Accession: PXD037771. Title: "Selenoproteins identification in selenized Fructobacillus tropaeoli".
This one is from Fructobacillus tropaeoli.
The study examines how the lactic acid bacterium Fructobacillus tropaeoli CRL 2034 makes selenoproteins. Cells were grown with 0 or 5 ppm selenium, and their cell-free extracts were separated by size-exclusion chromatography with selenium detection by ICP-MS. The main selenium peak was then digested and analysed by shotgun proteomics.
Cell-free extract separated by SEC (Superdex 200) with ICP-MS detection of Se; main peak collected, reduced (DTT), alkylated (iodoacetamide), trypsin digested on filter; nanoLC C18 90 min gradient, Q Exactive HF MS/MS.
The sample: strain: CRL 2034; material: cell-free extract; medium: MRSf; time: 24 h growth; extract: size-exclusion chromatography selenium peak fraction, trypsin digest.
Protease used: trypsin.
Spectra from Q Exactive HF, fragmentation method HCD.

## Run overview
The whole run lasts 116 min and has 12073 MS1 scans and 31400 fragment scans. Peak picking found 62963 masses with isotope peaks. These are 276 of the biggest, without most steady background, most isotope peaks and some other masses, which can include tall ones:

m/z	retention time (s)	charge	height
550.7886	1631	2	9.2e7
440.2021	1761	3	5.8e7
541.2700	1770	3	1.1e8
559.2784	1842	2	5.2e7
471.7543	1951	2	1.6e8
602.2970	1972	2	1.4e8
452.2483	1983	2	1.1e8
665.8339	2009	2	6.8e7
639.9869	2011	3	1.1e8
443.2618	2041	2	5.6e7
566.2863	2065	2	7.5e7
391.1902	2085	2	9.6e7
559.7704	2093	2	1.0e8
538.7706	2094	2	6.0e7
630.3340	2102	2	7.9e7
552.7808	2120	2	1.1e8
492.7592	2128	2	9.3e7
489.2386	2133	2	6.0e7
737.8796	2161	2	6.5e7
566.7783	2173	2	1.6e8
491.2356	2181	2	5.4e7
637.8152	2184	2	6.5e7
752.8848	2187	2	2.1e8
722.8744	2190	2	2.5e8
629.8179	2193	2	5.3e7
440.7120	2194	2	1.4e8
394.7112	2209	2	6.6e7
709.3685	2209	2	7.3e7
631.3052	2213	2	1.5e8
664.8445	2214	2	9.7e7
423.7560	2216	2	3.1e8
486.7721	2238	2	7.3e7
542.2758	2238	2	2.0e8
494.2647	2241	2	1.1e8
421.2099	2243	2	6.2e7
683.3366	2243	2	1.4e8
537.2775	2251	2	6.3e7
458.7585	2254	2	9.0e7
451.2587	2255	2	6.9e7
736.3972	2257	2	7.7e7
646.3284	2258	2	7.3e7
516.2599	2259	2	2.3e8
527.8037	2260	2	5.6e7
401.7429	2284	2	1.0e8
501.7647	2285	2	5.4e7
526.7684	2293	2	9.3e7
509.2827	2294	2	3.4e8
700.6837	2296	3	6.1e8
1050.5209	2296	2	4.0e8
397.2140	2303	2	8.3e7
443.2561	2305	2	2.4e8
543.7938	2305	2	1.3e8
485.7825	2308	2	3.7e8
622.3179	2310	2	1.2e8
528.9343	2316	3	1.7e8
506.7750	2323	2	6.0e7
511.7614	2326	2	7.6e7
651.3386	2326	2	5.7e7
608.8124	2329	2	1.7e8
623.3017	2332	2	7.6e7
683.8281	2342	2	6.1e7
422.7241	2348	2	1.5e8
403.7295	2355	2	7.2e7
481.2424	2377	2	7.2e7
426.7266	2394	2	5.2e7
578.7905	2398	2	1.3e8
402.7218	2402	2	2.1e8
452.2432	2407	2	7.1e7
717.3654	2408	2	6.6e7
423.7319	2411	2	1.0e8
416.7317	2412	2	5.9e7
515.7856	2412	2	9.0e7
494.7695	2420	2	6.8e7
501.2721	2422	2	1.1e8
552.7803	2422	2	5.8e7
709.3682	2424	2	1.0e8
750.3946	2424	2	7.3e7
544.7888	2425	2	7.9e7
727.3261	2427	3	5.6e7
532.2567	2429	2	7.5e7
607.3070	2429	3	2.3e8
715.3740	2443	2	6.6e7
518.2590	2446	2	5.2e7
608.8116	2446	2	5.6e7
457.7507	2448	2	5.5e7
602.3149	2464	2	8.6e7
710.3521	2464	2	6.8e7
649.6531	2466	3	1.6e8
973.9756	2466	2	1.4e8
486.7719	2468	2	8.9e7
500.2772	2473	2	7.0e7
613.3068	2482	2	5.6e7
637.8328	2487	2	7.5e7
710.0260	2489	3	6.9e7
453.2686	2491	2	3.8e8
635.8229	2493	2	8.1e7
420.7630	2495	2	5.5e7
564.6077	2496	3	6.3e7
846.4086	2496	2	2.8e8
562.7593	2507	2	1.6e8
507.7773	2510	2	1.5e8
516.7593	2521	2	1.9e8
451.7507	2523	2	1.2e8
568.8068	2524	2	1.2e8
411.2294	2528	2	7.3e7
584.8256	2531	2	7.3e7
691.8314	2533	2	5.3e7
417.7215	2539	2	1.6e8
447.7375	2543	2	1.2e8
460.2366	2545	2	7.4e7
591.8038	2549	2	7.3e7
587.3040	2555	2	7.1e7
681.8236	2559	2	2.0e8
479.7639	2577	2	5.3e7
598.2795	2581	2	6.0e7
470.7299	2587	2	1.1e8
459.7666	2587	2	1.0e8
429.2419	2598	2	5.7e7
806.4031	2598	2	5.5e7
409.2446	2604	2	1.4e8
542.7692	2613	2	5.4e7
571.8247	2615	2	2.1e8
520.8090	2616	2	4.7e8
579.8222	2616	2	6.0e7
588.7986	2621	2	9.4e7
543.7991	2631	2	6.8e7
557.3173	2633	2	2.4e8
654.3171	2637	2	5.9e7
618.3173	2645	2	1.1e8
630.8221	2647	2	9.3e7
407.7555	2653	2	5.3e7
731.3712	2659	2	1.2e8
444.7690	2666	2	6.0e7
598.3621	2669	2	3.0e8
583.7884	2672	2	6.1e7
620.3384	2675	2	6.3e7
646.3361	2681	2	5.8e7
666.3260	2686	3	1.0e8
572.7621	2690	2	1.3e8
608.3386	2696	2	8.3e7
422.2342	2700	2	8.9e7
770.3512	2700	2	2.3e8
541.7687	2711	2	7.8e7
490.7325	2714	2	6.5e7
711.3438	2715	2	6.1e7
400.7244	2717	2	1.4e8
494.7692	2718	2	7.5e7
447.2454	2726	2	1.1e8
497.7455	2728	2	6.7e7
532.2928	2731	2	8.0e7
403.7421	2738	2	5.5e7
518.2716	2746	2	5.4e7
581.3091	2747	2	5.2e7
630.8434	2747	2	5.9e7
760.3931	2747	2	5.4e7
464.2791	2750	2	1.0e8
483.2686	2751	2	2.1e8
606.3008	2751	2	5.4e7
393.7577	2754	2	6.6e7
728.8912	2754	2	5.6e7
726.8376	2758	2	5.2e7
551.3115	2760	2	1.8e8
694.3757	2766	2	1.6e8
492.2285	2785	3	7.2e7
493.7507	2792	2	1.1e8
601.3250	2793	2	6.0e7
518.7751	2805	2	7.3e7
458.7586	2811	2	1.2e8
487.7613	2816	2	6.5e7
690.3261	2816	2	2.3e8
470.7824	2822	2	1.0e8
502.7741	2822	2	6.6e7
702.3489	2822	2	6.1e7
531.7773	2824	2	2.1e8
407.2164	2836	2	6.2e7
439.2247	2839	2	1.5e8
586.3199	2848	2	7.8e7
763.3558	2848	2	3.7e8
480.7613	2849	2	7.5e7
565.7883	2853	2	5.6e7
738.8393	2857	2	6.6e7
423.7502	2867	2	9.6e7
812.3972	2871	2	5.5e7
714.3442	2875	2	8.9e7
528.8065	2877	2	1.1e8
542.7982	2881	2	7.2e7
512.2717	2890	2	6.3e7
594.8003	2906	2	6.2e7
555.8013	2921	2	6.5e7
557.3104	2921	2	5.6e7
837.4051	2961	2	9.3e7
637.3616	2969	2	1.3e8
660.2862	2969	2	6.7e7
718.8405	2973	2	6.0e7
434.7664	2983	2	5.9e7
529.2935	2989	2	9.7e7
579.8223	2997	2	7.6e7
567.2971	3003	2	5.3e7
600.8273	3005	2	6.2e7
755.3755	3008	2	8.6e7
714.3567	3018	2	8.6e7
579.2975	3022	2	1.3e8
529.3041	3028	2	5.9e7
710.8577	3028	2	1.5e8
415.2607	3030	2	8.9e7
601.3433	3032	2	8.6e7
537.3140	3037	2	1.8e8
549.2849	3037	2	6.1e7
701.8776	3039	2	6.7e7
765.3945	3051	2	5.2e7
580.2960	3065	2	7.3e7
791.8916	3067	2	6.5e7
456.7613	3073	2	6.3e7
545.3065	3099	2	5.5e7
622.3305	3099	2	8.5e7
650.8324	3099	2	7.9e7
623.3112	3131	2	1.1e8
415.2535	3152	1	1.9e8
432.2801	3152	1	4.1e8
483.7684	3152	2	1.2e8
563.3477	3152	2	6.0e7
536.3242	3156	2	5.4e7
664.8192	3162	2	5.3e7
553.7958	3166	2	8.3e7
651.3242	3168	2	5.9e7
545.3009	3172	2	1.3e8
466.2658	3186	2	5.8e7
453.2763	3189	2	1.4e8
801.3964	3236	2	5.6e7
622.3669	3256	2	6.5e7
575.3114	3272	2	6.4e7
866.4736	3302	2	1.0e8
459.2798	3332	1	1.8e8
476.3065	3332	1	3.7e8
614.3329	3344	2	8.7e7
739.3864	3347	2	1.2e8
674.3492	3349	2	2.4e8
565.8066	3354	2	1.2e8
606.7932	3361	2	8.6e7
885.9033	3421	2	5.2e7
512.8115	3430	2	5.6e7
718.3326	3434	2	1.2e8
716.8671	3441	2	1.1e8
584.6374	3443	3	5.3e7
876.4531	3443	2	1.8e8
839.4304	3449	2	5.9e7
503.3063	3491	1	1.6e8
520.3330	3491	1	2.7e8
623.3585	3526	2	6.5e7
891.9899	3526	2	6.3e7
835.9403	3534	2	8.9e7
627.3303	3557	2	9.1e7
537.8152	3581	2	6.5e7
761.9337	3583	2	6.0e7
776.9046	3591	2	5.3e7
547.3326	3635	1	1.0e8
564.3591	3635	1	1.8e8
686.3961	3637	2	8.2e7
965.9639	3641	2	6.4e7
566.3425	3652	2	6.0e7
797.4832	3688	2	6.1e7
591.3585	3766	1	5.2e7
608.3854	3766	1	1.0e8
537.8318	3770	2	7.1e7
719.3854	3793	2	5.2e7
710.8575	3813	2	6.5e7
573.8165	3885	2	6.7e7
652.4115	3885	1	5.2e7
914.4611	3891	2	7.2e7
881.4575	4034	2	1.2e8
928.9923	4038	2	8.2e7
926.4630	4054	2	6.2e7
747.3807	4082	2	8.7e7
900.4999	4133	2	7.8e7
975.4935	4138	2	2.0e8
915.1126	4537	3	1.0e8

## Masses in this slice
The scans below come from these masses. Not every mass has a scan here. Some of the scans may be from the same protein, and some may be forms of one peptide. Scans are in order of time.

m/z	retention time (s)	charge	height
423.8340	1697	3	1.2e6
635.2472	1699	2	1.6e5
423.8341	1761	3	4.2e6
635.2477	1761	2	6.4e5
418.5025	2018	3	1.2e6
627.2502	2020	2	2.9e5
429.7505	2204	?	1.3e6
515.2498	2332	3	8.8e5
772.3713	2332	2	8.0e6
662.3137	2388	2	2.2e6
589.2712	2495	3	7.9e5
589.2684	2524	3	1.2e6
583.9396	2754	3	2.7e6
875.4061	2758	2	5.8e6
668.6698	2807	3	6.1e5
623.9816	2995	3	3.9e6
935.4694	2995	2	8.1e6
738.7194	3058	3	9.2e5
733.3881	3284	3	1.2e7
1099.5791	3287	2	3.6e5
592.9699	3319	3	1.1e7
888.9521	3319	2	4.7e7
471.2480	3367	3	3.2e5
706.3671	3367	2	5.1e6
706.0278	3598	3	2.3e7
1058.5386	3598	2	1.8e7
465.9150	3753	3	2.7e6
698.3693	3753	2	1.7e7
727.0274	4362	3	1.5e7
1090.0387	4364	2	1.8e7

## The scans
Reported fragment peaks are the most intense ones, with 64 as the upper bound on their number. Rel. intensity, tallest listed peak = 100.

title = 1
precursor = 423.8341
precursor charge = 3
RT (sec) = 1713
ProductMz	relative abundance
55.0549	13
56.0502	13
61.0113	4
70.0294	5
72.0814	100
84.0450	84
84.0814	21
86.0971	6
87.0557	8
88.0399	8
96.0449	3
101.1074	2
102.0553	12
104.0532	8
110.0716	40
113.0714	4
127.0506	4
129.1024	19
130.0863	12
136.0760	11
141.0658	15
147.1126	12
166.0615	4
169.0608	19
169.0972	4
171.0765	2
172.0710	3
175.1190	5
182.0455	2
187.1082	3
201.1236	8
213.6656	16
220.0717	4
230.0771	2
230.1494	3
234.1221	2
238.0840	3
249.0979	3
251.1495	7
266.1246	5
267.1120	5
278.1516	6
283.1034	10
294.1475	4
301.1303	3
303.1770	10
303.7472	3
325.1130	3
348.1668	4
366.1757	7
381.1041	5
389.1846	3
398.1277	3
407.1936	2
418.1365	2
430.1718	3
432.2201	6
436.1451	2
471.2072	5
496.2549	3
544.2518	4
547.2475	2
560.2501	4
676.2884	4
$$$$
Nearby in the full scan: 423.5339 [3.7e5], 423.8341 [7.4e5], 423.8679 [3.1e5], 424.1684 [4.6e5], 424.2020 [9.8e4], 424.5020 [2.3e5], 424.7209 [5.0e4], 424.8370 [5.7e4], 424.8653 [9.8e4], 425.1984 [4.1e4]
Top hit: EGNDM(ox)YHEMK (85%) / EGNDMYHEM(ox)K (5%)
The peaks do not settle the modification site.
Interpreted peaks (best match): 84.0450 is imm. E-H2O; 84.0814 is imm. K-NH3; 87.0557 is imm. N; 88.0399 is imm. D; 101.1074 is imm. K; 102.0553 is a1; 104.0532 is imm. M; 110.0716 is imm. H; 129.1024 is y1-H2O; 130.0863 is y1-NH3; 136.0760 is imm. Y; 147.1126 is y1; 169.0608 is b2-H2O; 278.1516 is y2; 283.1034 is b3-H2O; 389.1846 is y3-H2O; 398.1277 is b4-H2O; 407.1936 is y3; 430.1718 is internal YHE; 544.2518 is y4

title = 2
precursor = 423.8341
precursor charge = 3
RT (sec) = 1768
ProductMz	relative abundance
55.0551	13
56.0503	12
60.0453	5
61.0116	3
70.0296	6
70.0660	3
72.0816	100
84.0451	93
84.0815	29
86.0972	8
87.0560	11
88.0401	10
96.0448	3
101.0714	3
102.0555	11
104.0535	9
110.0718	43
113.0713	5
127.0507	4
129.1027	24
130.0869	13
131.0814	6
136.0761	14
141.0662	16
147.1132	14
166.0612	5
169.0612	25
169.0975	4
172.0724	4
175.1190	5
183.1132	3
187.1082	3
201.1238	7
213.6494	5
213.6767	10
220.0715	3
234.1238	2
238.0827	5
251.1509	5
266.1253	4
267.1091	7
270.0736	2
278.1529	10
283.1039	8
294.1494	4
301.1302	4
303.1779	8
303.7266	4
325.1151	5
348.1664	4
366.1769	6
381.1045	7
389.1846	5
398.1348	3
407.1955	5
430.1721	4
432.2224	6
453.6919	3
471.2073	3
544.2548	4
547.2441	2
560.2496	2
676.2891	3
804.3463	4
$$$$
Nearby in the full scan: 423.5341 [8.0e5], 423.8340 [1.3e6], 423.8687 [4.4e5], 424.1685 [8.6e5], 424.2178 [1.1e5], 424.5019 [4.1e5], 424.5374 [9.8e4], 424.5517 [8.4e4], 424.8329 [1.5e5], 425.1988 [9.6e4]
Same precursor as scan 1. Recurring here: scan 1's y1, y2, y3 and y4.
Top hit: EGNDM(ox)YHEMK (90%)
Interpreted peaks: 84.0451 is imm. E-H2O; 84.0815 is imm. K-NH3; 87.0560 is imm. N; 88.0401 is imm. D; 102.0555 is a1; 104.0535 is imm. M; 110.0718 is imm. H; 129.1027 is y1-H2O; 130.0869 is y1-NH3; 136.0761 is imm. Y; 147.1132 is y1; 169.0612 is b2-H2O; 278.1529 is y2; 283.1039 is b3-H2O; 389.1846 is y3-H2O; 398.1348 is b4-H2O; 407.1955 is y3; 430.1721 is internal YHE; 544.2548 is y4

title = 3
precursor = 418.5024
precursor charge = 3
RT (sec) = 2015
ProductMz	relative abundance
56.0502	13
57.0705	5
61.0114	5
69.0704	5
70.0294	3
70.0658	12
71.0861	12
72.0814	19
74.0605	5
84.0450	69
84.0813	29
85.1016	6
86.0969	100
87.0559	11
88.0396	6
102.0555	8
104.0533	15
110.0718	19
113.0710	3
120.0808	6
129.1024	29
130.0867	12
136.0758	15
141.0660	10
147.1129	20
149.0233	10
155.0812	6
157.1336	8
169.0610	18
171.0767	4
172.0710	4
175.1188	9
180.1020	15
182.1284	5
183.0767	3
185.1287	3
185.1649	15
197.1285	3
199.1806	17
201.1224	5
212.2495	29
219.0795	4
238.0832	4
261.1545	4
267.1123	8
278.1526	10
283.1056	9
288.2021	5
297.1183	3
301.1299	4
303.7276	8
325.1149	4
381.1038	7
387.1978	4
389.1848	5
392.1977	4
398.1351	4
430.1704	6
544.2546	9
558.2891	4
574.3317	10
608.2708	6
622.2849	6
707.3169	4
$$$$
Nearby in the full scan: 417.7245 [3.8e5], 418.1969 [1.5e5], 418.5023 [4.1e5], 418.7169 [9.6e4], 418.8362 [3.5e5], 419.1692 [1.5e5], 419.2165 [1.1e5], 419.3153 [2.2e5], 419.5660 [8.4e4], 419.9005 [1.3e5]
Compared with scan 1, this peptide measures about 16.00 Da lighter. Recurring here: that scan's y1, y2 and y4.
Top hit: EGNDMYHEMK (90%)
Interpreted peaks: 74.0605 is y1++; 84.0450 is imm. E-H2O; 84.0813 is imm. K-NH3; 87.0559 is imm. N; 88.0396 is imm. D; 102.0555 is a1; 104.0533 is imm. M; 110.0718 is imm. H; 129.1024 is y1-H2O; 130.0867 is y1-NH3; 136.0758 is imm. Y; 147.1129 is y1; 169.0610 is b2-H2O; 278.1526 is y2; 283.1056 is b3-H2O; 389.1848 is y3-H2O; 398.1351 is b4-H2O; 430.1704 is internal YHE; 544.2546 is y4; 707.3169 is y5

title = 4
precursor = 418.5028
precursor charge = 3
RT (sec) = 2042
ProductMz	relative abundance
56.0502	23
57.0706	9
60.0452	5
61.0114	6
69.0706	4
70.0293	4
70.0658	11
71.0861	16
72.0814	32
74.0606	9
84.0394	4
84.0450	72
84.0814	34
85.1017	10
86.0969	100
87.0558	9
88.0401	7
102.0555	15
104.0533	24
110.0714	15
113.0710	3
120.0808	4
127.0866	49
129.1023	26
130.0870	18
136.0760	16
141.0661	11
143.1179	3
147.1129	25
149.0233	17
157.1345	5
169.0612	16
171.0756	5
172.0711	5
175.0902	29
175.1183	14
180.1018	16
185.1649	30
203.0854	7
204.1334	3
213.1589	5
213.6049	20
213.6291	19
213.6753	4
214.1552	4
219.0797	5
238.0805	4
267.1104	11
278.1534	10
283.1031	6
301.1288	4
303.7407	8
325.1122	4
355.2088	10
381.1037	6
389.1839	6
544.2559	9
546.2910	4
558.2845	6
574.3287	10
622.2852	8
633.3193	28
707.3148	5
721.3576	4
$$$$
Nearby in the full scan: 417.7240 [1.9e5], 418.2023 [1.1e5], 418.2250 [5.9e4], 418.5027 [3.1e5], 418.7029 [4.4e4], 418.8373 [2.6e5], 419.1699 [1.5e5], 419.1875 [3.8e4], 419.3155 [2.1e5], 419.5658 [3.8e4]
The same precursor as scan 3 and at about the same time. The peaks in common include scan 3's y1, y1++, y2, y4 and y5.
Top hit: EGNDMYHEMK (90%)
Interpreted peaks: 74.0606 is y1++; 84.0450 is imm. E-H2O; 84.0814 is imm. K-NH3; 87.0558 is imm. N; 88.0401 is imm. D; 102.0555 is a1; 104.0533 is imm. M; 110.0714 is imm. H; 129.1023 is y1-H2O; 130.0870 is y1-NH3; 136.0760 is imm. Y; 147.1129 is y1; 169.0612 is b2-H2O; 278.1534 is y2; 283.1031 is b3-H2O; 389.1839 is y3-H2O; 544.2559 is y4; 707.3148 is y5

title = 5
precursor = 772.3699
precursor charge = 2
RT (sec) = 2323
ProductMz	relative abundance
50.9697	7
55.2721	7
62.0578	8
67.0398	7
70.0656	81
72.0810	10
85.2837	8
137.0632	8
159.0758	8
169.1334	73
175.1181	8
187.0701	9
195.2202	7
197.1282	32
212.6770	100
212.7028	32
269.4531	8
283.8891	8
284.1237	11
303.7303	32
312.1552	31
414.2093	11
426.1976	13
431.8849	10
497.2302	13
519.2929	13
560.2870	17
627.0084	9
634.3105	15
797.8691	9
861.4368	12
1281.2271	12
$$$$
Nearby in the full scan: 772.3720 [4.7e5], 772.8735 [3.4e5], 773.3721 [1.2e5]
Top hit: GEPVDNAGAVDSSVAR (90%)
Interpreted peaks: 70.0656 is imm. P; 72.0810 is imm. V; 159.0758 is a2; 175.1181 is y1; 187.0701 is b2; 284.1237 is b3; 312.1552 is internal PVD; 426.1976 is internal PVDN; 497.2302 is internal PVDNA; 634.3105 is y6; 861.4368 is y9

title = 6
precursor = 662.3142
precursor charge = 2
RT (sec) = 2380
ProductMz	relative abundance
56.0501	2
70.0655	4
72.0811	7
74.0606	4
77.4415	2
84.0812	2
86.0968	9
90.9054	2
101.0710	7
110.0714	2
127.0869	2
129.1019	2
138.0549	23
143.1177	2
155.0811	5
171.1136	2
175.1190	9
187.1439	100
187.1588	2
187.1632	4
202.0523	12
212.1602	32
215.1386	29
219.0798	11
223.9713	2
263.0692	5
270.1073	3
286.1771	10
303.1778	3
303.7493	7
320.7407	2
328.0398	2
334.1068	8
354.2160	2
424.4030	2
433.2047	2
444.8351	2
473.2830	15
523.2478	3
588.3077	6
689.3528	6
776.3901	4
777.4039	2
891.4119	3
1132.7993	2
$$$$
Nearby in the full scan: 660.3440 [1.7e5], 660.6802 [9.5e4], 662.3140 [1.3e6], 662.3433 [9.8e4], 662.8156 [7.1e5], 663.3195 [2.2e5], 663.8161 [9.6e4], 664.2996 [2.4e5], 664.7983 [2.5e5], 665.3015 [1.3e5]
Top hit: TIAM(ox)DSTDGLQR (99%)
Interpreted peaks: 74.0606 is a1; 86.0968 is imm. L/I; 101.0710 is imm. Q; 143.1177 is internal GL-CO; 171.1136 is internal GL; 175.1190 is y1; 187.1439 is a2; 215.1386 is b2; 219.0798 is internal AM(ox); 263.0692 is internal M(ox)D; 286.1771 is b3; 303.1778 is y2; 334.1068 is internal AM(ox)D; 433.2047 is b4; 473.2830 is y4; 588.3077 is y5; 689.3528 is y6; 776.3901 is y7; 891.4119 is y8

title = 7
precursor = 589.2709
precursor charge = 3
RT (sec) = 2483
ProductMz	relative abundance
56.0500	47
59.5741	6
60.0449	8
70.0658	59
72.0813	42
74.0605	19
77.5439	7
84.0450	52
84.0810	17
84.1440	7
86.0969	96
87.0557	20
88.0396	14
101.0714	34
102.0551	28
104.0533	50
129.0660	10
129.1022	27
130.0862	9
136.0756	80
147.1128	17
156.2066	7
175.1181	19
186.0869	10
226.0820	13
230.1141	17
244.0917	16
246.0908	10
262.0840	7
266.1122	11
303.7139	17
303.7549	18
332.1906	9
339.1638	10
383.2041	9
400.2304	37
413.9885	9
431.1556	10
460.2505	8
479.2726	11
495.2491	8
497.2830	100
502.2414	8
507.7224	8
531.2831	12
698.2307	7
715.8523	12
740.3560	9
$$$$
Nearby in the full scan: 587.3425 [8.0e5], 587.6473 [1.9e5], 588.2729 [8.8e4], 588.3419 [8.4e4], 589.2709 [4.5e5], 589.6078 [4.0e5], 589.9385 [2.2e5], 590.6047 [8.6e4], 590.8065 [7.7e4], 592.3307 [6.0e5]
Top hit: QTAM(ox)VYGQMNEPPGAR (65%) / QTAMVYGQM(ox)NEPPGAR (25%)
The peaks do not settle the modification site.
Interpreted peaks (best match): 70.0658 is imm. P; 72.0813 is imm. V; 74.0605 is imm. T; 84.0450 is imm. E-H2O; 87.0557 is imm. N; 101.0714 is a1; 102.0551 is imm. E; 104.0533 is imm. M; 129.0660 is internal GA; 136.0756 is imm. Y; 175.1181 is y1; 186.0869 is internal GQ; 226.0820 is internal NE-H2O; 230.1141 is b2; 244.0917 is internal NE; 246.0908 is internal MN; 383.2041 is y4-NH3; 400.2304 is y4; 431.1556 is b4-NH3; 497.2830 is y5; 740.3560 is y7

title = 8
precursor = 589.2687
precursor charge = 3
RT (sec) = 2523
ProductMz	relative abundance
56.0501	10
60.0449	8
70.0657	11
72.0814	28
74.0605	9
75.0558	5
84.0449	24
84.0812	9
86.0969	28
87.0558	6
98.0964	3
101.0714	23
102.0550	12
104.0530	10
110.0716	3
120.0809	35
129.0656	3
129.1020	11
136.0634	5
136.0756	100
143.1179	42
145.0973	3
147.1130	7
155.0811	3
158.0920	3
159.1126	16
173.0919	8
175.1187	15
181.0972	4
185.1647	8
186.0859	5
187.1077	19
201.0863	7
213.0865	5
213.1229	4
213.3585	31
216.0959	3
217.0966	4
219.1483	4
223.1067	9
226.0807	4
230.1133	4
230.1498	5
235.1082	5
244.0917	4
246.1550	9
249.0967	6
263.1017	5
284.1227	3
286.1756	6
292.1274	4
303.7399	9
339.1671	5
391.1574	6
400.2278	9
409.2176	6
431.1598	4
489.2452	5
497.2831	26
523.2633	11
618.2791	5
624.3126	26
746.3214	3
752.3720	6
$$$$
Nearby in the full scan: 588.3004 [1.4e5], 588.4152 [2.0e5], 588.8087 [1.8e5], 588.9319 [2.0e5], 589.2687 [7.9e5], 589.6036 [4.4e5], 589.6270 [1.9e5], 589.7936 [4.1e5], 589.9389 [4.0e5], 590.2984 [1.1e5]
Top hit: FDQTAEASYQTNYAR at M+1 (90%)
Interpreted peaks: 60.0449 is imm. S; 74.0605 is imm. T; 84.0449 is imm. E-H2O; 87.0558 is imm. N; 101.0714 is imm. Q; 102.0550 is imm. E; 120.0809 is imm. F; 136.0756 is imm. Y; 158.0920 is y1-NH3; 175.1187 is y1; 235.1082 is a2; 246.1550 is y2; 263.1017 is b2; 391.1574 is b3; 409.2176 is y3; 523.2633 is y4; 624.3126 is y5; 752.3720 is y6

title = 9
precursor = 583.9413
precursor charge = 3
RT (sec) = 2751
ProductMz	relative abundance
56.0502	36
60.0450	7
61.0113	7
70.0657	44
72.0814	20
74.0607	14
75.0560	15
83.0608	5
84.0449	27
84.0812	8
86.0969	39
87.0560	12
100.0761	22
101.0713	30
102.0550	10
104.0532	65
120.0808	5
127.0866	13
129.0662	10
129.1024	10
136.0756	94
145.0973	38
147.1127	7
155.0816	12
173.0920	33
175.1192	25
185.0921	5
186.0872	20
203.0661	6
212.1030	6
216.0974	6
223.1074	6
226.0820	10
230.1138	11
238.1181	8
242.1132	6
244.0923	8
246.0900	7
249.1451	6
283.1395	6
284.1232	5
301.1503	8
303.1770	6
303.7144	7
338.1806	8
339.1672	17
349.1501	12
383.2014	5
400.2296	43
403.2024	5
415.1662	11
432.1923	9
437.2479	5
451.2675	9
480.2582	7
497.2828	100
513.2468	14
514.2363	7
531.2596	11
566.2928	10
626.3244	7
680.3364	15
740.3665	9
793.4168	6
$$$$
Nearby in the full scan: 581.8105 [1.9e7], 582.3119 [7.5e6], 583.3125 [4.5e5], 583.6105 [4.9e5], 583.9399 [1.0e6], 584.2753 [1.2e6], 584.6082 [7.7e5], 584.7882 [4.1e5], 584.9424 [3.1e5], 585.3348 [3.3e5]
Top hit: QTAMVYGQMNEPPGAR (99%)
Interpreted peaks: 70.0657 is imm. P; 72.0814 is imm. V; 74.0607 is imm. T; 84.0449 is imm. E-H2O; 87.0560 is imm. N; 101.0713 is a1; 102.0550 is imm. E; 104.0532 is imm. M; 127.0866 is internal PG-CO; 129.0662 is internal GA; 136.0756 is imm. Y; 145.0973 is internal TA-CO; 155.0816 is internal PG; 173.0920 is internal TA; 175.1192 is y1; 186.0872 is internal GQ; 212.1030 is b2-H2O; 216.0974 is internal NE-CO; 226.0820 is internal NE-H2O; 230.1138 is b2; 244.0923 is internal NE; 246.0900 is internal MN; 249.1451 is y5++; 283.1395 is b3-H2O; 284.1232 is b3-NH3; 301.1503 is b3; 303.1770 is y3; 349.1501 is internal YGQ; 383.2014 is y4-NH3; 400.2296 is y4; 403.2024 is internal TAMV; 415.1662 is b4-NH3; 432.1923 is b4; 480.2582 is y5-NH3; 497.2828 is y5; 513.2468 is b5-H2O; 514.2363 is b5-NH3; 531.2596 is b5; 626.3244 is y6; 740.3665 is y7

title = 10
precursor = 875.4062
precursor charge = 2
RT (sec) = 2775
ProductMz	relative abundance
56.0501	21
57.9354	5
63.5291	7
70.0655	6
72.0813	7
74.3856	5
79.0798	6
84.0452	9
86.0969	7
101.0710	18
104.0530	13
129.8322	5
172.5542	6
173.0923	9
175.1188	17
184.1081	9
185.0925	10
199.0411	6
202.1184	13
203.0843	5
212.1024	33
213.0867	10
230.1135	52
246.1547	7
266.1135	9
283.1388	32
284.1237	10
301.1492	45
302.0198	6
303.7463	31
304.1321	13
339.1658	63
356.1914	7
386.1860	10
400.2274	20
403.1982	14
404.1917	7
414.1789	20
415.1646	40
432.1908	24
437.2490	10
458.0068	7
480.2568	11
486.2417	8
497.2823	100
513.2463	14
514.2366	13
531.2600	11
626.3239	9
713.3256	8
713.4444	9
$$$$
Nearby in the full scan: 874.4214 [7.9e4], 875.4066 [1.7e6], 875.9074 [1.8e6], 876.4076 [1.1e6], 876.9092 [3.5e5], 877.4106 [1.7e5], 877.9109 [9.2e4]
The same neutral mass as scan 9, in a different charge state and at about the same time. Shared peaks include that scan's b2, b3, b4, b5, y1, y4, y5 and y6.
Top hit: QTAMVYGQMNEPPGAR (99%)
Interpreted peaks: 70.0655 is imm. P; 72.0813 is imm. V; 84.0452 is imm. E-H2O; 101.0710 is a1; 104.0530 is imm. M; 173.0923 is internal TA; 175.1188 is y1; 202.1184 is a2; 203.0843 is internal AM; 212.1024 is b2-H2O; 213.0867 is b2-NH3; 230.1135 is b2; 246.1547 is y2; 283.1388 is b3-H2O; 284.1237 is b3-NH3; 301.1492 is b3; 304.1321 is internal TAM; 400.2274 is y4; 403.1982 is internal TAMV; 414.1789 is b4-H2O; 415.1646 is b4-NH3; 432.1908 is b4; 480.2568 is y5-NH3; 497.2823 is y5; 513.2463 is b5-H2O; 514.2366 is b5-NH3; 531.2600 is b5; 626.3239 is y6

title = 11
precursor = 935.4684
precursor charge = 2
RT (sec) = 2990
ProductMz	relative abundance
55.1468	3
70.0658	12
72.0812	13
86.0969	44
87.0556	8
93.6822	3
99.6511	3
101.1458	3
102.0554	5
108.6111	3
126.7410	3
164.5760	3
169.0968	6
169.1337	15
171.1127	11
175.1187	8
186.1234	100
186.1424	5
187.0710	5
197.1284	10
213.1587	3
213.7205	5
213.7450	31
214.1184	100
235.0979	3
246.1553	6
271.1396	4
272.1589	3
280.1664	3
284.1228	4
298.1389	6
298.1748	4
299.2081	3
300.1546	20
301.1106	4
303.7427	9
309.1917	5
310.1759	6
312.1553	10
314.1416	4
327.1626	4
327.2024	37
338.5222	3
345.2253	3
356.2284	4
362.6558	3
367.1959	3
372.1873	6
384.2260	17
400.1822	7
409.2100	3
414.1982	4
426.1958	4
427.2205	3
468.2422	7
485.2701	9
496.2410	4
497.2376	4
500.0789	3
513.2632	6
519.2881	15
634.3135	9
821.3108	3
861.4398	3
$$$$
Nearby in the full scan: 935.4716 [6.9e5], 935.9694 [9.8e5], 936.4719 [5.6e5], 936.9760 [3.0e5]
Against scan 5, the neutral mass is about 326.20 Da heavier. Shared peaks include that scan's y1, y6 and y9. Moved by the same mass: scan 5's b2 to 513.2632 (b5 here).
Top hit: NVLGEPVDNAGAVDSSVAR (99%)
Interpreted peaks: 70.0658 is imm. P; 72.0812 is imm. V; 86.0969 is imm. L/I; 87.0556 is a1; 102.0554 is imm. E; 169.1337 is internal PV-CO; 171.1127 is internal LG; 175.1187 is y1; 186.1234 is a2; 187.0710 is internal GE; 197.1284 is internal PV; 213.1587 is internal VL; 214.1184 is b2; 246.1553 is y2; 284.1228 is internal GEP; 299.2081 is a3; 300.1546 is internal LGE; 309.1917 is b3-H2O; 310.1759 is b3-NH3; 312.1553 is internal PVD; 327.2024 is b3; 345.2253 is y3; 356.2284 is a4; 367.1959 is b4-NH3; 384.2260 is b4; 400.1822 is internal VDNA; 426.1958 is internal PVDN; 485.2701 is a5; 496.2410 is b5-NH3; 497.2376 is internal PVDNA; 513.2632 is b5; 519.2881 is y5; 634.3135 is y6; 861.4398 is y9

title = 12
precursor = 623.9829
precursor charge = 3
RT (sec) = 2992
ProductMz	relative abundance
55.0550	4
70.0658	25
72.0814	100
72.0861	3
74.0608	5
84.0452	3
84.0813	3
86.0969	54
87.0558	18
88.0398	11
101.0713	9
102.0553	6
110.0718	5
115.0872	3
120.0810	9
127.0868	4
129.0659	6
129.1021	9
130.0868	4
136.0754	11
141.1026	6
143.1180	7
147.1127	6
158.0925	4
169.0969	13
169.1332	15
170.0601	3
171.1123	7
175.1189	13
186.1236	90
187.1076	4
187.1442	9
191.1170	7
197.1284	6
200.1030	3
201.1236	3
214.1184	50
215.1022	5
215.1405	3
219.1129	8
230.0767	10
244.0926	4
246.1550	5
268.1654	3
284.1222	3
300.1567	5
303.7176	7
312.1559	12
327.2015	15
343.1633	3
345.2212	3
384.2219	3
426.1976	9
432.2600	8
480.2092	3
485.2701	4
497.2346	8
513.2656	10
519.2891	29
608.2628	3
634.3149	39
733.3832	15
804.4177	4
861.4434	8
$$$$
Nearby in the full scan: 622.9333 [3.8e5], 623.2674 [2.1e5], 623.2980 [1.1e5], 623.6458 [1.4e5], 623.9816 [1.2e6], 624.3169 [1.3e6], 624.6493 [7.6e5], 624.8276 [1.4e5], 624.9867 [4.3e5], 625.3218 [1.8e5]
The same neutral mass as scan 11, at another charge and at about the same time. Recurring here: scan 11's b4, b5, y1, y2, y3, y5, y6 and y9.
Top hit: NVLGEPVDNAGAVDSSVAR (99%)
Interpreted peaks: 70.0658 is imm. P; 72.0814 is imm. V; 84.0452 is imm. E-H2O; 86.0969 is imm. L/I; 87.0558 is a1; 88.0398 is imm. D; 101.0713 is internal AG-CO; 102.0553 is imm. E; 129.0659 is internal AG; 143.1180 is internal LG-CO; 158.0925 is y1-NH3; 169.0969 is internal SV-H2O; 169.1332 is internal PV-CO; 171.1123 is internal LG; 175.1189 is y1; 186.1236 is a2; 187.1076 is internal SV; 197.1284 is internal PV; 200.1030 is internal AGA; 214.1184 is b2; 215.1022 is internal VD; 230.0767 is internal DN; 246.1550 is y2; 284.1222 is internal GEP; 300.1567 is internal LGE; 312.1559 is internal PVD; 327.2015 is b3; 343.1633 is internal GAVD; 345.2212 is y3; 384.2219 is b4; 426.1976 is internal PVDN; 432.2600 is y4; 485.2701 is a5; 497.2346 is internal PVDNA; 513.2656 is b5; 519.2891 is y5; 634.3149 is y6; 733.3832 is y7; 804.4177 is y8; 861.4434 is y9

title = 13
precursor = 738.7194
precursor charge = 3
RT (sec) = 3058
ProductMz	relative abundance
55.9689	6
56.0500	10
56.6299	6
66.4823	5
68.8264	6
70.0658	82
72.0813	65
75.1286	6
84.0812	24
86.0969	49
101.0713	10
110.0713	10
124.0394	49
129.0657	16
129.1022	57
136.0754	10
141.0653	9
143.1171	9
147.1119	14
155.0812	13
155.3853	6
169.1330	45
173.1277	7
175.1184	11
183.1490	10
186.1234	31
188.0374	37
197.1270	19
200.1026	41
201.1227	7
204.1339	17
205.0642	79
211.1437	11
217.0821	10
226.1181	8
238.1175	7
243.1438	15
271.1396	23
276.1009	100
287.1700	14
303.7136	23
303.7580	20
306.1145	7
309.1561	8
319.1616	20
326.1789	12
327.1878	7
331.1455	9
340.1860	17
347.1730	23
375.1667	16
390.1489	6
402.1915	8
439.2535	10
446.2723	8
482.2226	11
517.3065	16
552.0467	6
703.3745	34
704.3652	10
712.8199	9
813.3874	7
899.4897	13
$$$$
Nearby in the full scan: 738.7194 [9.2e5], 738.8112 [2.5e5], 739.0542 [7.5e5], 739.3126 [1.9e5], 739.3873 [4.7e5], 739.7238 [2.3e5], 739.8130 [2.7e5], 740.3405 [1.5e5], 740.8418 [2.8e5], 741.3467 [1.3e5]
Top hit: GM(ox)AVTDTGKPIEVPVGEATLGR (90%)
Interpreted peaks: 70.0658 is imm. P; 72.0813 is imm. V; 84.0812 is imm. K-NH3; 86.0969 is imm. L/I; 141.0653 is b2-CH4SO; 175.1184 is y1; 205.0642 is b2; 276.1009 is b3; 287.1700 is internal TGK; 340.1860 is internal PIE; 347.1730 is a4; 375.1667 is b4; 439.2535 is internal PIEV; 446.2723 is y4; 517.3065 is y5; 703.3745 is y7; 899.4897 is y9

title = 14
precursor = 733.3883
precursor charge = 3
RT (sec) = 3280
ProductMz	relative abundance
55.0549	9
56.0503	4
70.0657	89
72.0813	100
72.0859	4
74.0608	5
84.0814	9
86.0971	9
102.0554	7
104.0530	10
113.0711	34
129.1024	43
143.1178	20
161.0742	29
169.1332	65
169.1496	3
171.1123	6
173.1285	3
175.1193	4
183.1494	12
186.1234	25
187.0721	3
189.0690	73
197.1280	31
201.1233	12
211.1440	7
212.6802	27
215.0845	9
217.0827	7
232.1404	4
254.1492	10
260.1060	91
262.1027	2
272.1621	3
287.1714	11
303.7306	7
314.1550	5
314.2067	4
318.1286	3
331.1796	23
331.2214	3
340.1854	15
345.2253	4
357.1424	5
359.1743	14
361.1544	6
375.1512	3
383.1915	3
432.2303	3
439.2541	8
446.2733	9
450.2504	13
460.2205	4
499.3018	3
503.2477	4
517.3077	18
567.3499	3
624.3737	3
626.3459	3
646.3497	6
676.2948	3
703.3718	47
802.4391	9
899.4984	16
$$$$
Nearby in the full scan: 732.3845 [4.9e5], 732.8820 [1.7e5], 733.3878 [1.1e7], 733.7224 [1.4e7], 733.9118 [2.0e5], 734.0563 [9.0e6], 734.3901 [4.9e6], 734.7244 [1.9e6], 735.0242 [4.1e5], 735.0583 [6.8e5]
Relative to scan 13, this peptide measures about 15.99 Da lighter. The peaks in common include scan 13's y1, y4, y5, y7 and y9. Shifted by that mass: that scan's b2 to 189.0690, b3 to 260.1060, b4 to 359.1743.
Top hit: GMAVTDTGKPIEVPVGEATLGR (99%)
Interpreted peaks: 70.0657 is imm. P; 72.0813 is imm. V; 74.0608 is imm. T; 84.0814 is imm. K-NH3; 86.0971 is imm. L/I; 102.0554 is imm. E; 104.0530 is imm. M; 143.1178 is internal AV-CO; 161.0742 is a2; 169.1332 is internal VP-CO; 171.1123 is internal AV; 173.1285 is internal VT-CO; 175.1193 is y1; 183.1494 is internal PI-CO; 186.1234 is internal GK; 187.0721 is internal GE; 189.0690 is b2; 197.1280 is internal VP; 201.1233 is internal VT; 211.1440 is internal PI; 217.0827 is internal TD; 232.1404 is y2; 254.1492 is internal PVG; 260.1060 is b3; 272.1621 is internal AVT; 287.1714 is internal TGK; 318.1286 is internal TDT; 331.1796 is a4; 340.1854 is internal PIE; 345.2253 is y3; 359.1743 is b4; 375.1512 is internal TDTG; 383.1915 is internal PVGE; 432.2303 is a5; 439.2541 is internal PIEV; 446.2733 is y4; 450.2504 is y9++; 460.2205 is b5; 499.3018 is y5-H2O; 517.3077 is y5; 646.3497 is y6; 676.2948 is b7; 703.3718 is y7; 802.4391 is y8; 899.4984 is y9

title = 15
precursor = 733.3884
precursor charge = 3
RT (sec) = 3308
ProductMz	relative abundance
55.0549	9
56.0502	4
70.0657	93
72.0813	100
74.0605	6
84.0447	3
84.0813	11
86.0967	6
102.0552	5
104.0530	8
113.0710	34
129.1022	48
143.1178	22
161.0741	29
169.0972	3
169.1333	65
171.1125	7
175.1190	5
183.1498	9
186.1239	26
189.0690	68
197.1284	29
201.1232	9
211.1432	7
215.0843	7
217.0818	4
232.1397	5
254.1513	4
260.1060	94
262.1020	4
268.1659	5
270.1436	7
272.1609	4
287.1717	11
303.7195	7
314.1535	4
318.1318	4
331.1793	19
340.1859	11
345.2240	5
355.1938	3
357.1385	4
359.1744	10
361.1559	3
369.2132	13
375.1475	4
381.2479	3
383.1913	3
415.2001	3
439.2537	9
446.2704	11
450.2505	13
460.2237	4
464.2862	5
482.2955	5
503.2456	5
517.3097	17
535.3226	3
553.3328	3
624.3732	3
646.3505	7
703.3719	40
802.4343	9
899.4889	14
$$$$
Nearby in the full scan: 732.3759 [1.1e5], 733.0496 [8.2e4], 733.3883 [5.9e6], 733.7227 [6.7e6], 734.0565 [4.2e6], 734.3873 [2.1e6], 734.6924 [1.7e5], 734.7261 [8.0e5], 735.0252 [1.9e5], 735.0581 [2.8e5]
The same precursor as scan 14 and at about the same time. Shared peaks include that scan's y3, y4, y5, y6, y7, y8, y9 and y9++.
Top hit: GMAVTDTGKPIEVPVGEATLGR (99%)
Interpreted peaks: 70.0657 is imm. P; 72.0813 is imm. V; 74.0605 is imm. T; 84.0447 is imm. E-H2O; 84.0813 is imm. K-NH3; 86.0967 is imm. L/I; 102.0552 is imm. E; 104.0530 is imm. M; 143.1178 is internal AV-CO; 161.0741 is a2; 169.1333 is internal VP-CO; 171.1125 is internal AV; 175.1190 is y1; 183.1498 is internal PI-CO; 186.1239 is internal GK; 189.0690 is b2; 197.1284 is internal VP; 201.1232 is internal VT; 211.1432 is internal PI; 217.0818 is internal TD; 232.1397 is y2; 254.1513 is internal PVG; 260.1060 is b3; 272.1609 is internal AVT; 287.1717 is internal TGK; 318.1318 is internal TDT; 331.1793 is a4; 340.1859 is internal PIE; 345.2240 is y3; 359.1744 is b4; 375.1475 is internal TDTG; 383.1913 is internal PVGE; 439.2537 is internal PIEV; 446.2704 is y4; 450.2505 is y9++; 460.2237 is b5; 517.3097 is y5; 646.3505 is y6; 703.3719 is y7; 802.4343 is y8; 899.4889 is y9

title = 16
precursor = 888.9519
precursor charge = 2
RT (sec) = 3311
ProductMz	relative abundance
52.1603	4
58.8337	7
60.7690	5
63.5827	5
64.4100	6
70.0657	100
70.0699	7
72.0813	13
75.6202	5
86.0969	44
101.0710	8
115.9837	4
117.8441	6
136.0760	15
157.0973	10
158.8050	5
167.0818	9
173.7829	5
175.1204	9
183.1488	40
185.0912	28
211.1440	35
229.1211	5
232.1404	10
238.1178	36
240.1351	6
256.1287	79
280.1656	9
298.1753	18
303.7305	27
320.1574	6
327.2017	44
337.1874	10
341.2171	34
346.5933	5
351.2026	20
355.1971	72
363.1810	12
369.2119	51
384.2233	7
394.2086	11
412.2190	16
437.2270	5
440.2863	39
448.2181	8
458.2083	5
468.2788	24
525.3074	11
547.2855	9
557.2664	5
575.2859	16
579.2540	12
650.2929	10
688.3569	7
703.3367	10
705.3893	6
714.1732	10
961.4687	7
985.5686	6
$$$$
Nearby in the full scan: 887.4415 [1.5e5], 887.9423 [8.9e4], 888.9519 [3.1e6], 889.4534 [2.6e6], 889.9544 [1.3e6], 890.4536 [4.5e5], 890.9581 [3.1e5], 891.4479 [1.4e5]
Top hit: IPSAVGYQPTLASEMGR (99%)
Interpreted peaks: 70.0657 is imm. P; 72.0813 is imm. V; 86.0969 is imm. L/I; 101.0710 is imm. Q; 136.0760 is imm. Y; 157.0973 is internal VG; 167.0818 is internal PS-H2O; 175.1204 is y1; 183.1488 is a2; 185.0912 is internal PS; 211.1440 is b2; 232.1404 is y2; 238.1178 is internal PSA-H2O; 256.1287 is internal PSA; 280.1656 is b3-H2O; 298.1753 is b3; 320.1574 is internal VGY; 341.2171 is a4; 351.2026 is b4-H2O; 355.1971 is internal PSAV; 363.1810 is y3; 369.2119 is b4; 412.2190 is internal PSAVG; 440.2863 is a5; 448.2181 is internal VGYQ; 468.2788 is b5; 525.3074 is b6; 575.2859 is internal PSAVGY; 579.2540 is y5; 650.2929 is y6; 688.3569 is b7; 961.4687 is y9

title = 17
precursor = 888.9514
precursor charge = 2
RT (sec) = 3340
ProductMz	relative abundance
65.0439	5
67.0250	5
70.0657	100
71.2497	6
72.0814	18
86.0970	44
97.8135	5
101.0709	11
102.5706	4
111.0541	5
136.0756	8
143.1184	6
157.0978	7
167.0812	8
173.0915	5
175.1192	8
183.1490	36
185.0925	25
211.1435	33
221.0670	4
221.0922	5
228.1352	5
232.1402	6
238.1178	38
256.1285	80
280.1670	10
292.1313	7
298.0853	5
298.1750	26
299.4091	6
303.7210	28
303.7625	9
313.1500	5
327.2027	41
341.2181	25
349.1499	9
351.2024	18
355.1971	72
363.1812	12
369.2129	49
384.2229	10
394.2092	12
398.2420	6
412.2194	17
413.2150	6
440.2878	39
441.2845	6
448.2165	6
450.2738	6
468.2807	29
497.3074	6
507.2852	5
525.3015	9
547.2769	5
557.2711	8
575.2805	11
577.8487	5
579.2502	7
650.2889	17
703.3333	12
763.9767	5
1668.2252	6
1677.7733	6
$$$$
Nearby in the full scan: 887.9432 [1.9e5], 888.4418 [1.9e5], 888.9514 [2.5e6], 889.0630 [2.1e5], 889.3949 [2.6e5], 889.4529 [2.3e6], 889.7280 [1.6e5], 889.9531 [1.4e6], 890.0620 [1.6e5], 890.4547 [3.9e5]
The same precursor as scan 16 and at about the same time. Recurring here: scan 16's b4, b5, b6, y1, y2, y3, y5 and y6.
Top hit: IPSAVGYQPTLASEMGR (99%)
Interpreted peaks: 70.0657 is imm. P; 72.0814 is imm. V; 86.0970 is imm. L/I; 101.0709 is imm. Q; 136.0756 is imm. Y; 157.0978 is internal VG; 167.0812 is internal PS-H2O; 175.1192 is y1; 183.1490 is a2; 185.0925 is internal PS; 211.1435 is b2; 221.0922 is internal GY; 228.1352 is internal AVG; 232.1402 is y2; 238.1178 is internal PSA-H2O; 256.1285 is internal PSA; 280.1670 is b3-H2O; 298.1750 is b3; 341.2181 is a4; 349.1499 is internal GYQ; 351.2024 is b4-H2O; 355.1971 is internal PSAV; 363.1812 is y3; 369.2129 is b4; 412.2194 is internal PSAVG; 440.2878 is a5; 448.2165 is internal VGYQ; 450.2738 is b5-H2O; 468.2807 is b5; 497.3074 is a6; 525.3015 is b6; 575.2805 is internal PSAVGY; 579.2502 is y5; 650.2889 is y6

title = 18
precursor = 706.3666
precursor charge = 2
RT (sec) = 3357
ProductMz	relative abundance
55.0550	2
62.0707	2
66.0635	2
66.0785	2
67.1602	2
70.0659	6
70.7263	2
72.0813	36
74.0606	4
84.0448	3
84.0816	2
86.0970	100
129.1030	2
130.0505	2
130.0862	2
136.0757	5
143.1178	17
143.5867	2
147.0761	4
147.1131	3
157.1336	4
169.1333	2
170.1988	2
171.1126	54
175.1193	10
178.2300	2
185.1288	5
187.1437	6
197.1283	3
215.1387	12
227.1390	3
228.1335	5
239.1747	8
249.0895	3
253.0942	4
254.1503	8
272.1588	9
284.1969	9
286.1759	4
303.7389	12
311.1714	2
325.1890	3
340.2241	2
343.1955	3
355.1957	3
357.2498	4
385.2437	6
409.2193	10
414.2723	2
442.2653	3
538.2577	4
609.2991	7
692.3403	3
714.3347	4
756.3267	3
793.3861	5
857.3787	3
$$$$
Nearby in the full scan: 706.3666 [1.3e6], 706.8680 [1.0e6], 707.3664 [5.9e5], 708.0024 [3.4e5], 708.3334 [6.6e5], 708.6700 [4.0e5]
Top hit: VALTGLTM(ox)AESFR (99%)
Interpreted peaks: 72.0813 is imm. V; 74.0606 is imm. T; 84.0448 is imm. E-H2O; 86.0970 is imm. L/I; 143.1178 is a2; 157.1336 is internal AL-CO; 171.1126 is b2; 175.1193 is y1; 185.1288 is internal AL; 187.1437 is internal LT-CO; 197.1283 is internal LT-H2O; 215.1387 is internal LT; 249.0895 is internal TM(ox); 254.1503 is internal LTG-H2O; 272.1588 is internal LTG; 284.1969 is b3; 286.1759 is internal ALT; 343.1955 is internal ALTG; 357.2498 is a4; 385.2437 is b4; 409.2193 is y3; 414.2723 is a5; 442.2653 is b5; 538.2577 is y4; 609.2991 is y5; 692.3403 is y6-CH4SO; 756.3267 is y6; 793.3861 is y7-CH4SO; 857.3787 is y7

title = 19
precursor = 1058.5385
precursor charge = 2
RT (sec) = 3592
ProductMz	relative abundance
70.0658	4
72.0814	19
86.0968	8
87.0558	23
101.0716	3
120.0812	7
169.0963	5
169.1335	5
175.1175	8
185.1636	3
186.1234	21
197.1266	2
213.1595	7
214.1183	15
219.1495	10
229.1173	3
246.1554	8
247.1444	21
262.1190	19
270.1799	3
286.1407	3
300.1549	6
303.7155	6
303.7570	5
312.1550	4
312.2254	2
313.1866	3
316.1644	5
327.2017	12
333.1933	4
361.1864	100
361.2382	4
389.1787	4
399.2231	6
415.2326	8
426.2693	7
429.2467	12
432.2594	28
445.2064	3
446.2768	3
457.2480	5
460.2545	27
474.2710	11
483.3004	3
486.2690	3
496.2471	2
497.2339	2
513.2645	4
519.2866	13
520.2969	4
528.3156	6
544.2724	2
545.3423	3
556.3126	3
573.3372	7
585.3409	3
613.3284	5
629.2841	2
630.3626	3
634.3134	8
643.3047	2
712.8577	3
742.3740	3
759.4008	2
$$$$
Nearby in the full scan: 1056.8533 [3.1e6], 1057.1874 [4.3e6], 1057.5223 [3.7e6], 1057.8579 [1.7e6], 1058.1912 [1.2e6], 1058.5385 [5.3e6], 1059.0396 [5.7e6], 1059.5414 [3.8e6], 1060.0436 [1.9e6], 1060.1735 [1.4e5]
Relative to scan 12, the neutral mass is about 246.14 Da heavier. Shared peaks include that scan's y1, y2, y4, y5 and y6. Moved by the same mass: that scan's b2 to 460.2545 (b4 here), b3 to 573.3372 (b5 here), b4 to 630.3626 (b6 here), b5 to 759.4008 (b7 here).
Top hit: VFNVLGEPVDNAGAVDSSVAR (99%)
Interpreted peaks: 70.0658 is imm. P; 72.0814 is imm. V; 86.0968 is imm. L/I; 87.0558 is imm. N; 120.0812 is imm. F; 169.1335 is internal PV-CO; 175.1175 is y1; 185.1636 is internal VL-CO; 186.1234 is internal NV-CO; 197.1266 is internal PV; 213.1595 is internal VL; 214.1183 is internal NV; 219.1495 is a2; 246.1554 is y2; 247.1444 is b2; 262.1190 is internal FN; 270.1799 is internal VLG; 286.1407 is internal AVD; 300.1549 is internal LGE; 312.1550 is internal PVD; 327.2017 is internal NVL; 333.1933 is a3; 361.1864 is b3; 399.2231 is internal VLGE; 415.2326 is y4-NH3; 432.2594 is y4; 460.2545 is b4; 474.2710 is internal FNVL; 497.2339 is internal PVDNA; 519.2866 is y5; 545.3423 is a5; 556.3126 is b5-NH3; 573.3372 is b5; 613.3284 is b6-NH3; 630.3626 is b6; 634.3134 is y6; 742.3740 is b7-NH3; 759.4008 is b7

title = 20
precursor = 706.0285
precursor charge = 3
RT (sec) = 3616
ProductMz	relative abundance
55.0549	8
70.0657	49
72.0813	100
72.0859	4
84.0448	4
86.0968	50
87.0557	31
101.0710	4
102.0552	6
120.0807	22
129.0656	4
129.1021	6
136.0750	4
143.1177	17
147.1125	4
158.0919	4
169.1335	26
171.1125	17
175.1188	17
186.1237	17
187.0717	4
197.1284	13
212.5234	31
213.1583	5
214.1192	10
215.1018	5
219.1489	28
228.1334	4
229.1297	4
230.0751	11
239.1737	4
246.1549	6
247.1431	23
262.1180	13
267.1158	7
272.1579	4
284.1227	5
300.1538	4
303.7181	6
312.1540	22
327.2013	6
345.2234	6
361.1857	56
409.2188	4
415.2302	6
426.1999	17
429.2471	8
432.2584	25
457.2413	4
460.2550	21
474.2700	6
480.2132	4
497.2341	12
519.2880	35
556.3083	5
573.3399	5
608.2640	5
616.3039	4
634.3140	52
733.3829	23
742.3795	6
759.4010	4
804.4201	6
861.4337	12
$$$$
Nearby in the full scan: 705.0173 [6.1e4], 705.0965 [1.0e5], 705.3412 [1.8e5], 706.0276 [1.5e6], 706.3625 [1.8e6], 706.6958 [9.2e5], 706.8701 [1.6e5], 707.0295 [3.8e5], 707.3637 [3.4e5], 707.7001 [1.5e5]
The same neutral mass as scan 19, at another charge and at about the same time. The peaks in common include that scan's b4, b5, b7, y1, y2, y4, y5 and y6.
Top hit: VFNVLGEPVDNAGAVDSSVAR (99%)
Interpreted peaks: 70.0657 is imm. P; 72.0813 is imm. V; 84.0448 is imm. E-H2O; 86.0968 is imm. L/I; 87.0557 is imm. N; 101.0710 is internal AG-CO; 102.0552 is imm. E; 120.0807 is imm. F; 129.0656 is internal AG; 143.1177 is internal LG-CO; 158.0919 is y1-NH3; 169.1335 is internal PV-CO; 171.1125 is internal LG; 175.1188 is y1; 186.1237 is internal NV-CO; 187.0717 is internal GE; 197.1284 is internal PV; 213.1583 is internal VL; 214.1192 is internal NV; 215.1018 is internal VD; 219.1489 is a2; 228.1334 is internal GAV; 229.1297 is b2-H2O; 230.0751 is internal DN; 246.1549 is y2; 247.1431 is b2; 262.1180 is internal FN; 284.1227 is internal GEP; 300.1538 is internal LGE; 312.1540 is internal PVD; 327.2013 is internal NVL; 345.2234 is y3; 361.1857 is b3; 415.2302 is y4-NH3; 426.1999 is internal PVDN; 432.2584 is y4; 460.2550 is b4; 474.2700 is internal FNVL; 497.2341 is internal PVDNA; 519.2880 is y5; 556.3083 is b5-NH3; 573.3399 is b5; 616.3039 is y6-H2O; 634.3140 is y6; 733.3829 is y7; 742.3795 is b7-NH3; 759.4010 is b7; 804.4201 is y8; 861.4337 is y9

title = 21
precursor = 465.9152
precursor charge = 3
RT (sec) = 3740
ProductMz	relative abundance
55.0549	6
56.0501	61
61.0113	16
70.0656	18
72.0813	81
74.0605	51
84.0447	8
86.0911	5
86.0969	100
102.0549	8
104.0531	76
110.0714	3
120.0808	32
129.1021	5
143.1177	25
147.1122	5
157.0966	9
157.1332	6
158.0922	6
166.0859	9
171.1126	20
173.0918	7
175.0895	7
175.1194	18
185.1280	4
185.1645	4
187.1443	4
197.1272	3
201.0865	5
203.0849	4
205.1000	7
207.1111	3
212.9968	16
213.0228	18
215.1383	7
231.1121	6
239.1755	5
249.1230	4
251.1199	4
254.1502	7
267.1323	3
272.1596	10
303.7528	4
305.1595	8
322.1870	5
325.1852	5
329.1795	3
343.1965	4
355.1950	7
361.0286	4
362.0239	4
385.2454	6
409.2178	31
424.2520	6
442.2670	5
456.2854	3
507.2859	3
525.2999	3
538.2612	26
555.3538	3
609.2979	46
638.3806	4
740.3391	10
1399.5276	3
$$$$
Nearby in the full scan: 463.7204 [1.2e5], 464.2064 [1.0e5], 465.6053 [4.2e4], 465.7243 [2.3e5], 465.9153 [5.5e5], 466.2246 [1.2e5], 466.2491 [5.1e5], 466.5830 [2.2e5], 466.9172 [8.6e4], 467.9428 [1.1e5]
Relative to scan 18, the neutral mass is about 15.99 Da lighter. Recurring here: scan 18's b2, b4, b5, y1, y3, y4 and y5. Moved by the same mass: that scan's y6 to 740.3391.
Top hit: VALTGLTMAESFR (98%)
Interpreted peaks: 72.0813 is imm. V; 74.0605 is imm. T; 84.0447 is imm. E-H2O; 86.0969 is imm. L/I; 102.0549 is imm. E; 104.0531 is imm. M; 120.0808 is imm. F; 143.1177 is a2; 157.1332 is internal AL-CO; 158.0922 is y1-NH3; 171.1126 is b2; 173.0918 is internal AE-CO; 175.0895 is internal MA-CO; 175.1194 is y1; 185.1280 is internal AL; 187.1443 is internal LT-CO; 197.1272 is internal LT-H2O; 201.0865 is internal AE; 203.0849 is internal MA; 215.1383 is internal LT; 254.1502 is internal LTG-H2O; 272.1596 is internal LTG; 305.1595 is y2-NH3; 322.1870 is y2; 343.1965 is internal ALTG; 385.2454 is b4; 409.2178 is y3; 424.2520 is b5-H2O; 442.2670 is b5; 538.2612 is y4; 555.3538 is b6; 609.2979 is y5; 638.3806 is b7-H2O; 740.3391 is y6

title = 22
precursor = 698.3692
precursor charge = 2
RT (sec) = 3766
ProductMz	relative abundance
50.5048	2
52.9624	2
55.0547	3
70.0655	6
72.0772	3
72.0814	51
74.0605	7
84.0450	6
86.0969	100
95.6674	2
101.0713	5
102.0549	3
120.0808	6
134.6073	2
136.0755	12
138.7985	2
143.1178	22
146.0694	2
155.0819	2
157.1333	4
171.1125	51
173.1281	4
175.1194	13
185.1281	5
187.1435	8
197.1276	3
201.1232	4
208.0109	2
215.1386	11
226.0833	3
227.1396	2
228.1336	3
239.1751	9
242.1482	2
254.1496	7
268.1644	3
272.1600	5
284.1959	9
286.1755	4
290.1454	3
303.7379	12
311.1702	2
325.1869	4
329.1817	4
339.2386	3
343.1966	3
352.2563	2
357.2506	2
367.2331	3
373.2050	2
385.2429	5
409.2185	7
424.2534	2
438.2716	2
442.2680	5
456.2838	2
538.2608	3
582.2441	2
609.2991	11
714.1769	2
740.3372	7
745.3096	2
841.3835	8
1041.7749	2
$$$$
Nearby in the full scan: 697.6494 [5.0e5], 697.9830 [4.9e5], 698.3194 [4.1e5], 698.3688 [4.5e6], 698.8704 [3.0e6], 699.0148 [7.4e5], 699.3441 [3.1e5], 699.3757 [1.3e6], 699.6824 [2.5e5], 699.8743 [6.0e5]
Same neutral mass as scan 21, at another charge and at about the same time. Shared peaks include scan 21's b2, b4, b5, y1, y3, y4, y5 and y6.
Top hit: VALTGLTMAESFR (99%)
Interpreted peaks: 72.0814 is imm. V; 74.0605 is imm. T; 84.0450 is imm. E-H2O; 86.0969 is imm. L/I; 102.0549 is imm. E; 120.0808 is imm. F; 143.1178 is a2; 157.1333 is internal AL-CO; 171.1125 is b2; 175.1194 is y1; 185.1281 is internal AL; 187.1435 is internal LT-CO; 197.1276 is internal LT-H2O; 215.1386 is internal LT; 254.1496 is internal LTG-H2O; 268.1644 is internal ALT-H2O; 272.1600 is internal LTG; 284.1959 is b3; 286.1755 is internal ALT; 343.1966 is internal ALTG; 357.2506 is a4; 367.2331 is b4-H2O; 373.2050 is internal TGLT; 385.2429 is b4; 409.2185 is y3; 424.2534 is b5-H2O; 442.2680 is b5; 538.2608 is y4; 609.2991 is y5; 740.3372 is y6; 841.3835 is y7

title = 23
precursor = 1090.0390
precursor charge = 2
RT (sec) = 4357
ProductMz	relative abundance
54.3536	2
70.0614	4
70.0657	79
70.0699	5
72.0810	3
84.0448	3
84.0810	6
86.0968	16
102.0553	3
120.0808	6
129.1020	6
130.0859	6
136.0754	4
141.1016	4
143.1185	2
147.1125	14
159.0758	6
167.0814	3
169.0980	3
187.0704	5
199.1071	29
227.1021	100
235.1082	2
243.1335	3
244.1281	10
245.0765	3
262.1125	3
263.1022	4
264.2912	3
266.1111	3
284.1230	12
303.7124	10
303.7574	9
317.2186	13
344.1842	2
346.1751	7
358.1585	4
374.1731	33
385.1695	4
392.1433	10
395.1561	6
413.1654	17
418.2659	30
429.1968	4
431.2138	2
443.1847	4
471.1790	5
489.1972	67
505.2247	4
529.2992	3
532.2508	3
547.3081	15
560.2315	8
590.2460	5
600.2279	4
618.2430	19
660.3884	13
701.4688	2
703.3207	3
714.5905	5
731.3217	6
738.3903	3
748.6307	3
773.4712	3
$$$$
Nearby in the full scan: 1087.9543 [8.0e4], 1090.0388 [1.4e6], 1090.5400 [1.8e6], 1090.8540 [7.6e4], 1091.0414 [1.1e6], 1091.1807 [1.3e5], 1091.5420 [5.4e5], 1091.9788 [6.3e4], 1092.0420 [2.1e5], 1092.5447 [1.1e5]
Top hit: DAPEFDELATSTEILETGIK (99%)
Interpreted peaks: 70.0657 is imm. P; 84.0448 is imm. E-H2O; 84.0810 is imm. K-NH3; 86.0968 is imm. L/I; 102.0553 is imm. E; 120.0808 is imm. F; 129.1020 is y1-H2O; 130.0859 is y1-NH3; 147.1125 is y1; 159.0758 is a2; 187.0704 is b2; 266.1111 is b3-H2O; 284.1230 is b3; 317.2186 is y3; 358.1585 is internal DEL; 385.1695 is a4; 392.1433 is internal EFD; 395.1561 is b4-H2O; 413.1654 is b4; 418.2659 is y4; 429.1968 is internal DELA; 431.2138 is internal STEI; 489.1972 is internal PEFD; 505.2247 is internal FDEL; 529.2992 is y5-H2O; 547.3081 is y5; 560.2315 is b5; 618.2430 is internal PEFDE; 660.3884 is y6; 731.3217 is internal PEFDEL; 773.4712 is y7

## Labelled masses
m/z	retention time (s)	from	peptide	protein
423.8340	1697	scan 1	EGNDM(ox)YHEMK (site uncertain)	atpD
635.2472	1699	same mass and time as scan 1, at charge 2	EGNDM(ox)YHEMK (site uncertain)	atpD
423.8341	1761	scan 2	EGNDM(ox)YHEMK	atpD
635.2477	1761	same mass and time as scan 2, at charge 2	EGNDM(ox)YHEMK	atpD
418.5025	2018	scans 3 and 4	EGNDMYHEMK	atpD
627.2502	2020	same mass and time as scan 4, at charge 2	EGNDMYHEMK	atpD
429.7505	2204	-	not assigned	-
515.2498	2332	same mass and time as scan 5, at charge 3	GEPVDNAGAVDSSVAR	atpD
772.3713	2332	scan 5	GEPVDNAGAVDSSVAR	atpD
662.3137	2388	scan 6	TIAM(ox)DSTDGLQR	atpD
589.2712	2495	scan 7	QTAM(ox)VYGQMNEPPGAR (site uncertain)	atpD
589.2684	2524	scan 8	FDQTAEASYQTNYAR at M+1	mRNA degradation ribonuclease J1/J2 (RnjA) (A0ABN9YNI2)
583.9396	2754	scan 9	QTAMVYGQMNEPPGAR	atpD
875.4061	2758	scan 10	QTAMVYGQMNEPPGAR	atpD
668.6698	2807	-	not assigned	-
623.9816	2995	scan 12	NVLGEPVDNAGAVDSSVAR	atpD
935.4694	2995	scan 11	NVLGEPVDNAGAVDSSVAR	atpD
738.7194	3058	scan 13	GM(ox)AVTDTGKPIEVPVGEATLGR	atpD
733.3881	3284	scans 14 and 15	GMAVTDTGKPIEVPVGEATLGR	atpD
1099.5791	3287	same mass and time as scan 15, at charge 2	GMAVTDTGKPIEVPVGEATLGR	atpD
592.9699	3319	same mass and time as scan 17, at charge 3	IPSAVGYQPTLASEMGR	atpD
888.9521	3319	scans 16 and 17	IPSAVGYQPTLASEMGR	atpD
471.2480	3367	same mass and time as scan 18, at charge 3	VALTGLTM(ox)AESFR	atpD
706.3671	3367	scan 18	VALTGLTM(ox)AESFR	atpD
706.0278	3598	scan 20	VFNVLGEPVDNAGAVDSSVAR	atpD
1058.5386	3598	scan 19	VFNVLGEPVDNAGAVDSSVAR	atpD
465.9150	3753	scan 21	VALTGLTMAESFR	atpD
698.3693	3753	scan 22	VALTGLTMAESFR	atpD
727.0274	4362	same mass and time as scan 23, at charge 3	DAPEFDELATSTEILETGIK	atpD
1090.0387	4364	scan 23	DAPEFDELATSTEILETGIK	atpD

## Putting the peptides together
- Scans 1, 2, 3, 4, 5, 6, 7, 9, 10, 11, 12, 13, 14, 15, 16, 17, 18, 19, 20, 21, 22 and 23: 10 peptides of ATP synthase subunit beta (atpD, A0A3F3H0Q5). These scans cover residues 56-110, 116-135, 189-198, 205-220, 223-235 and 266-282 of its 466 residues.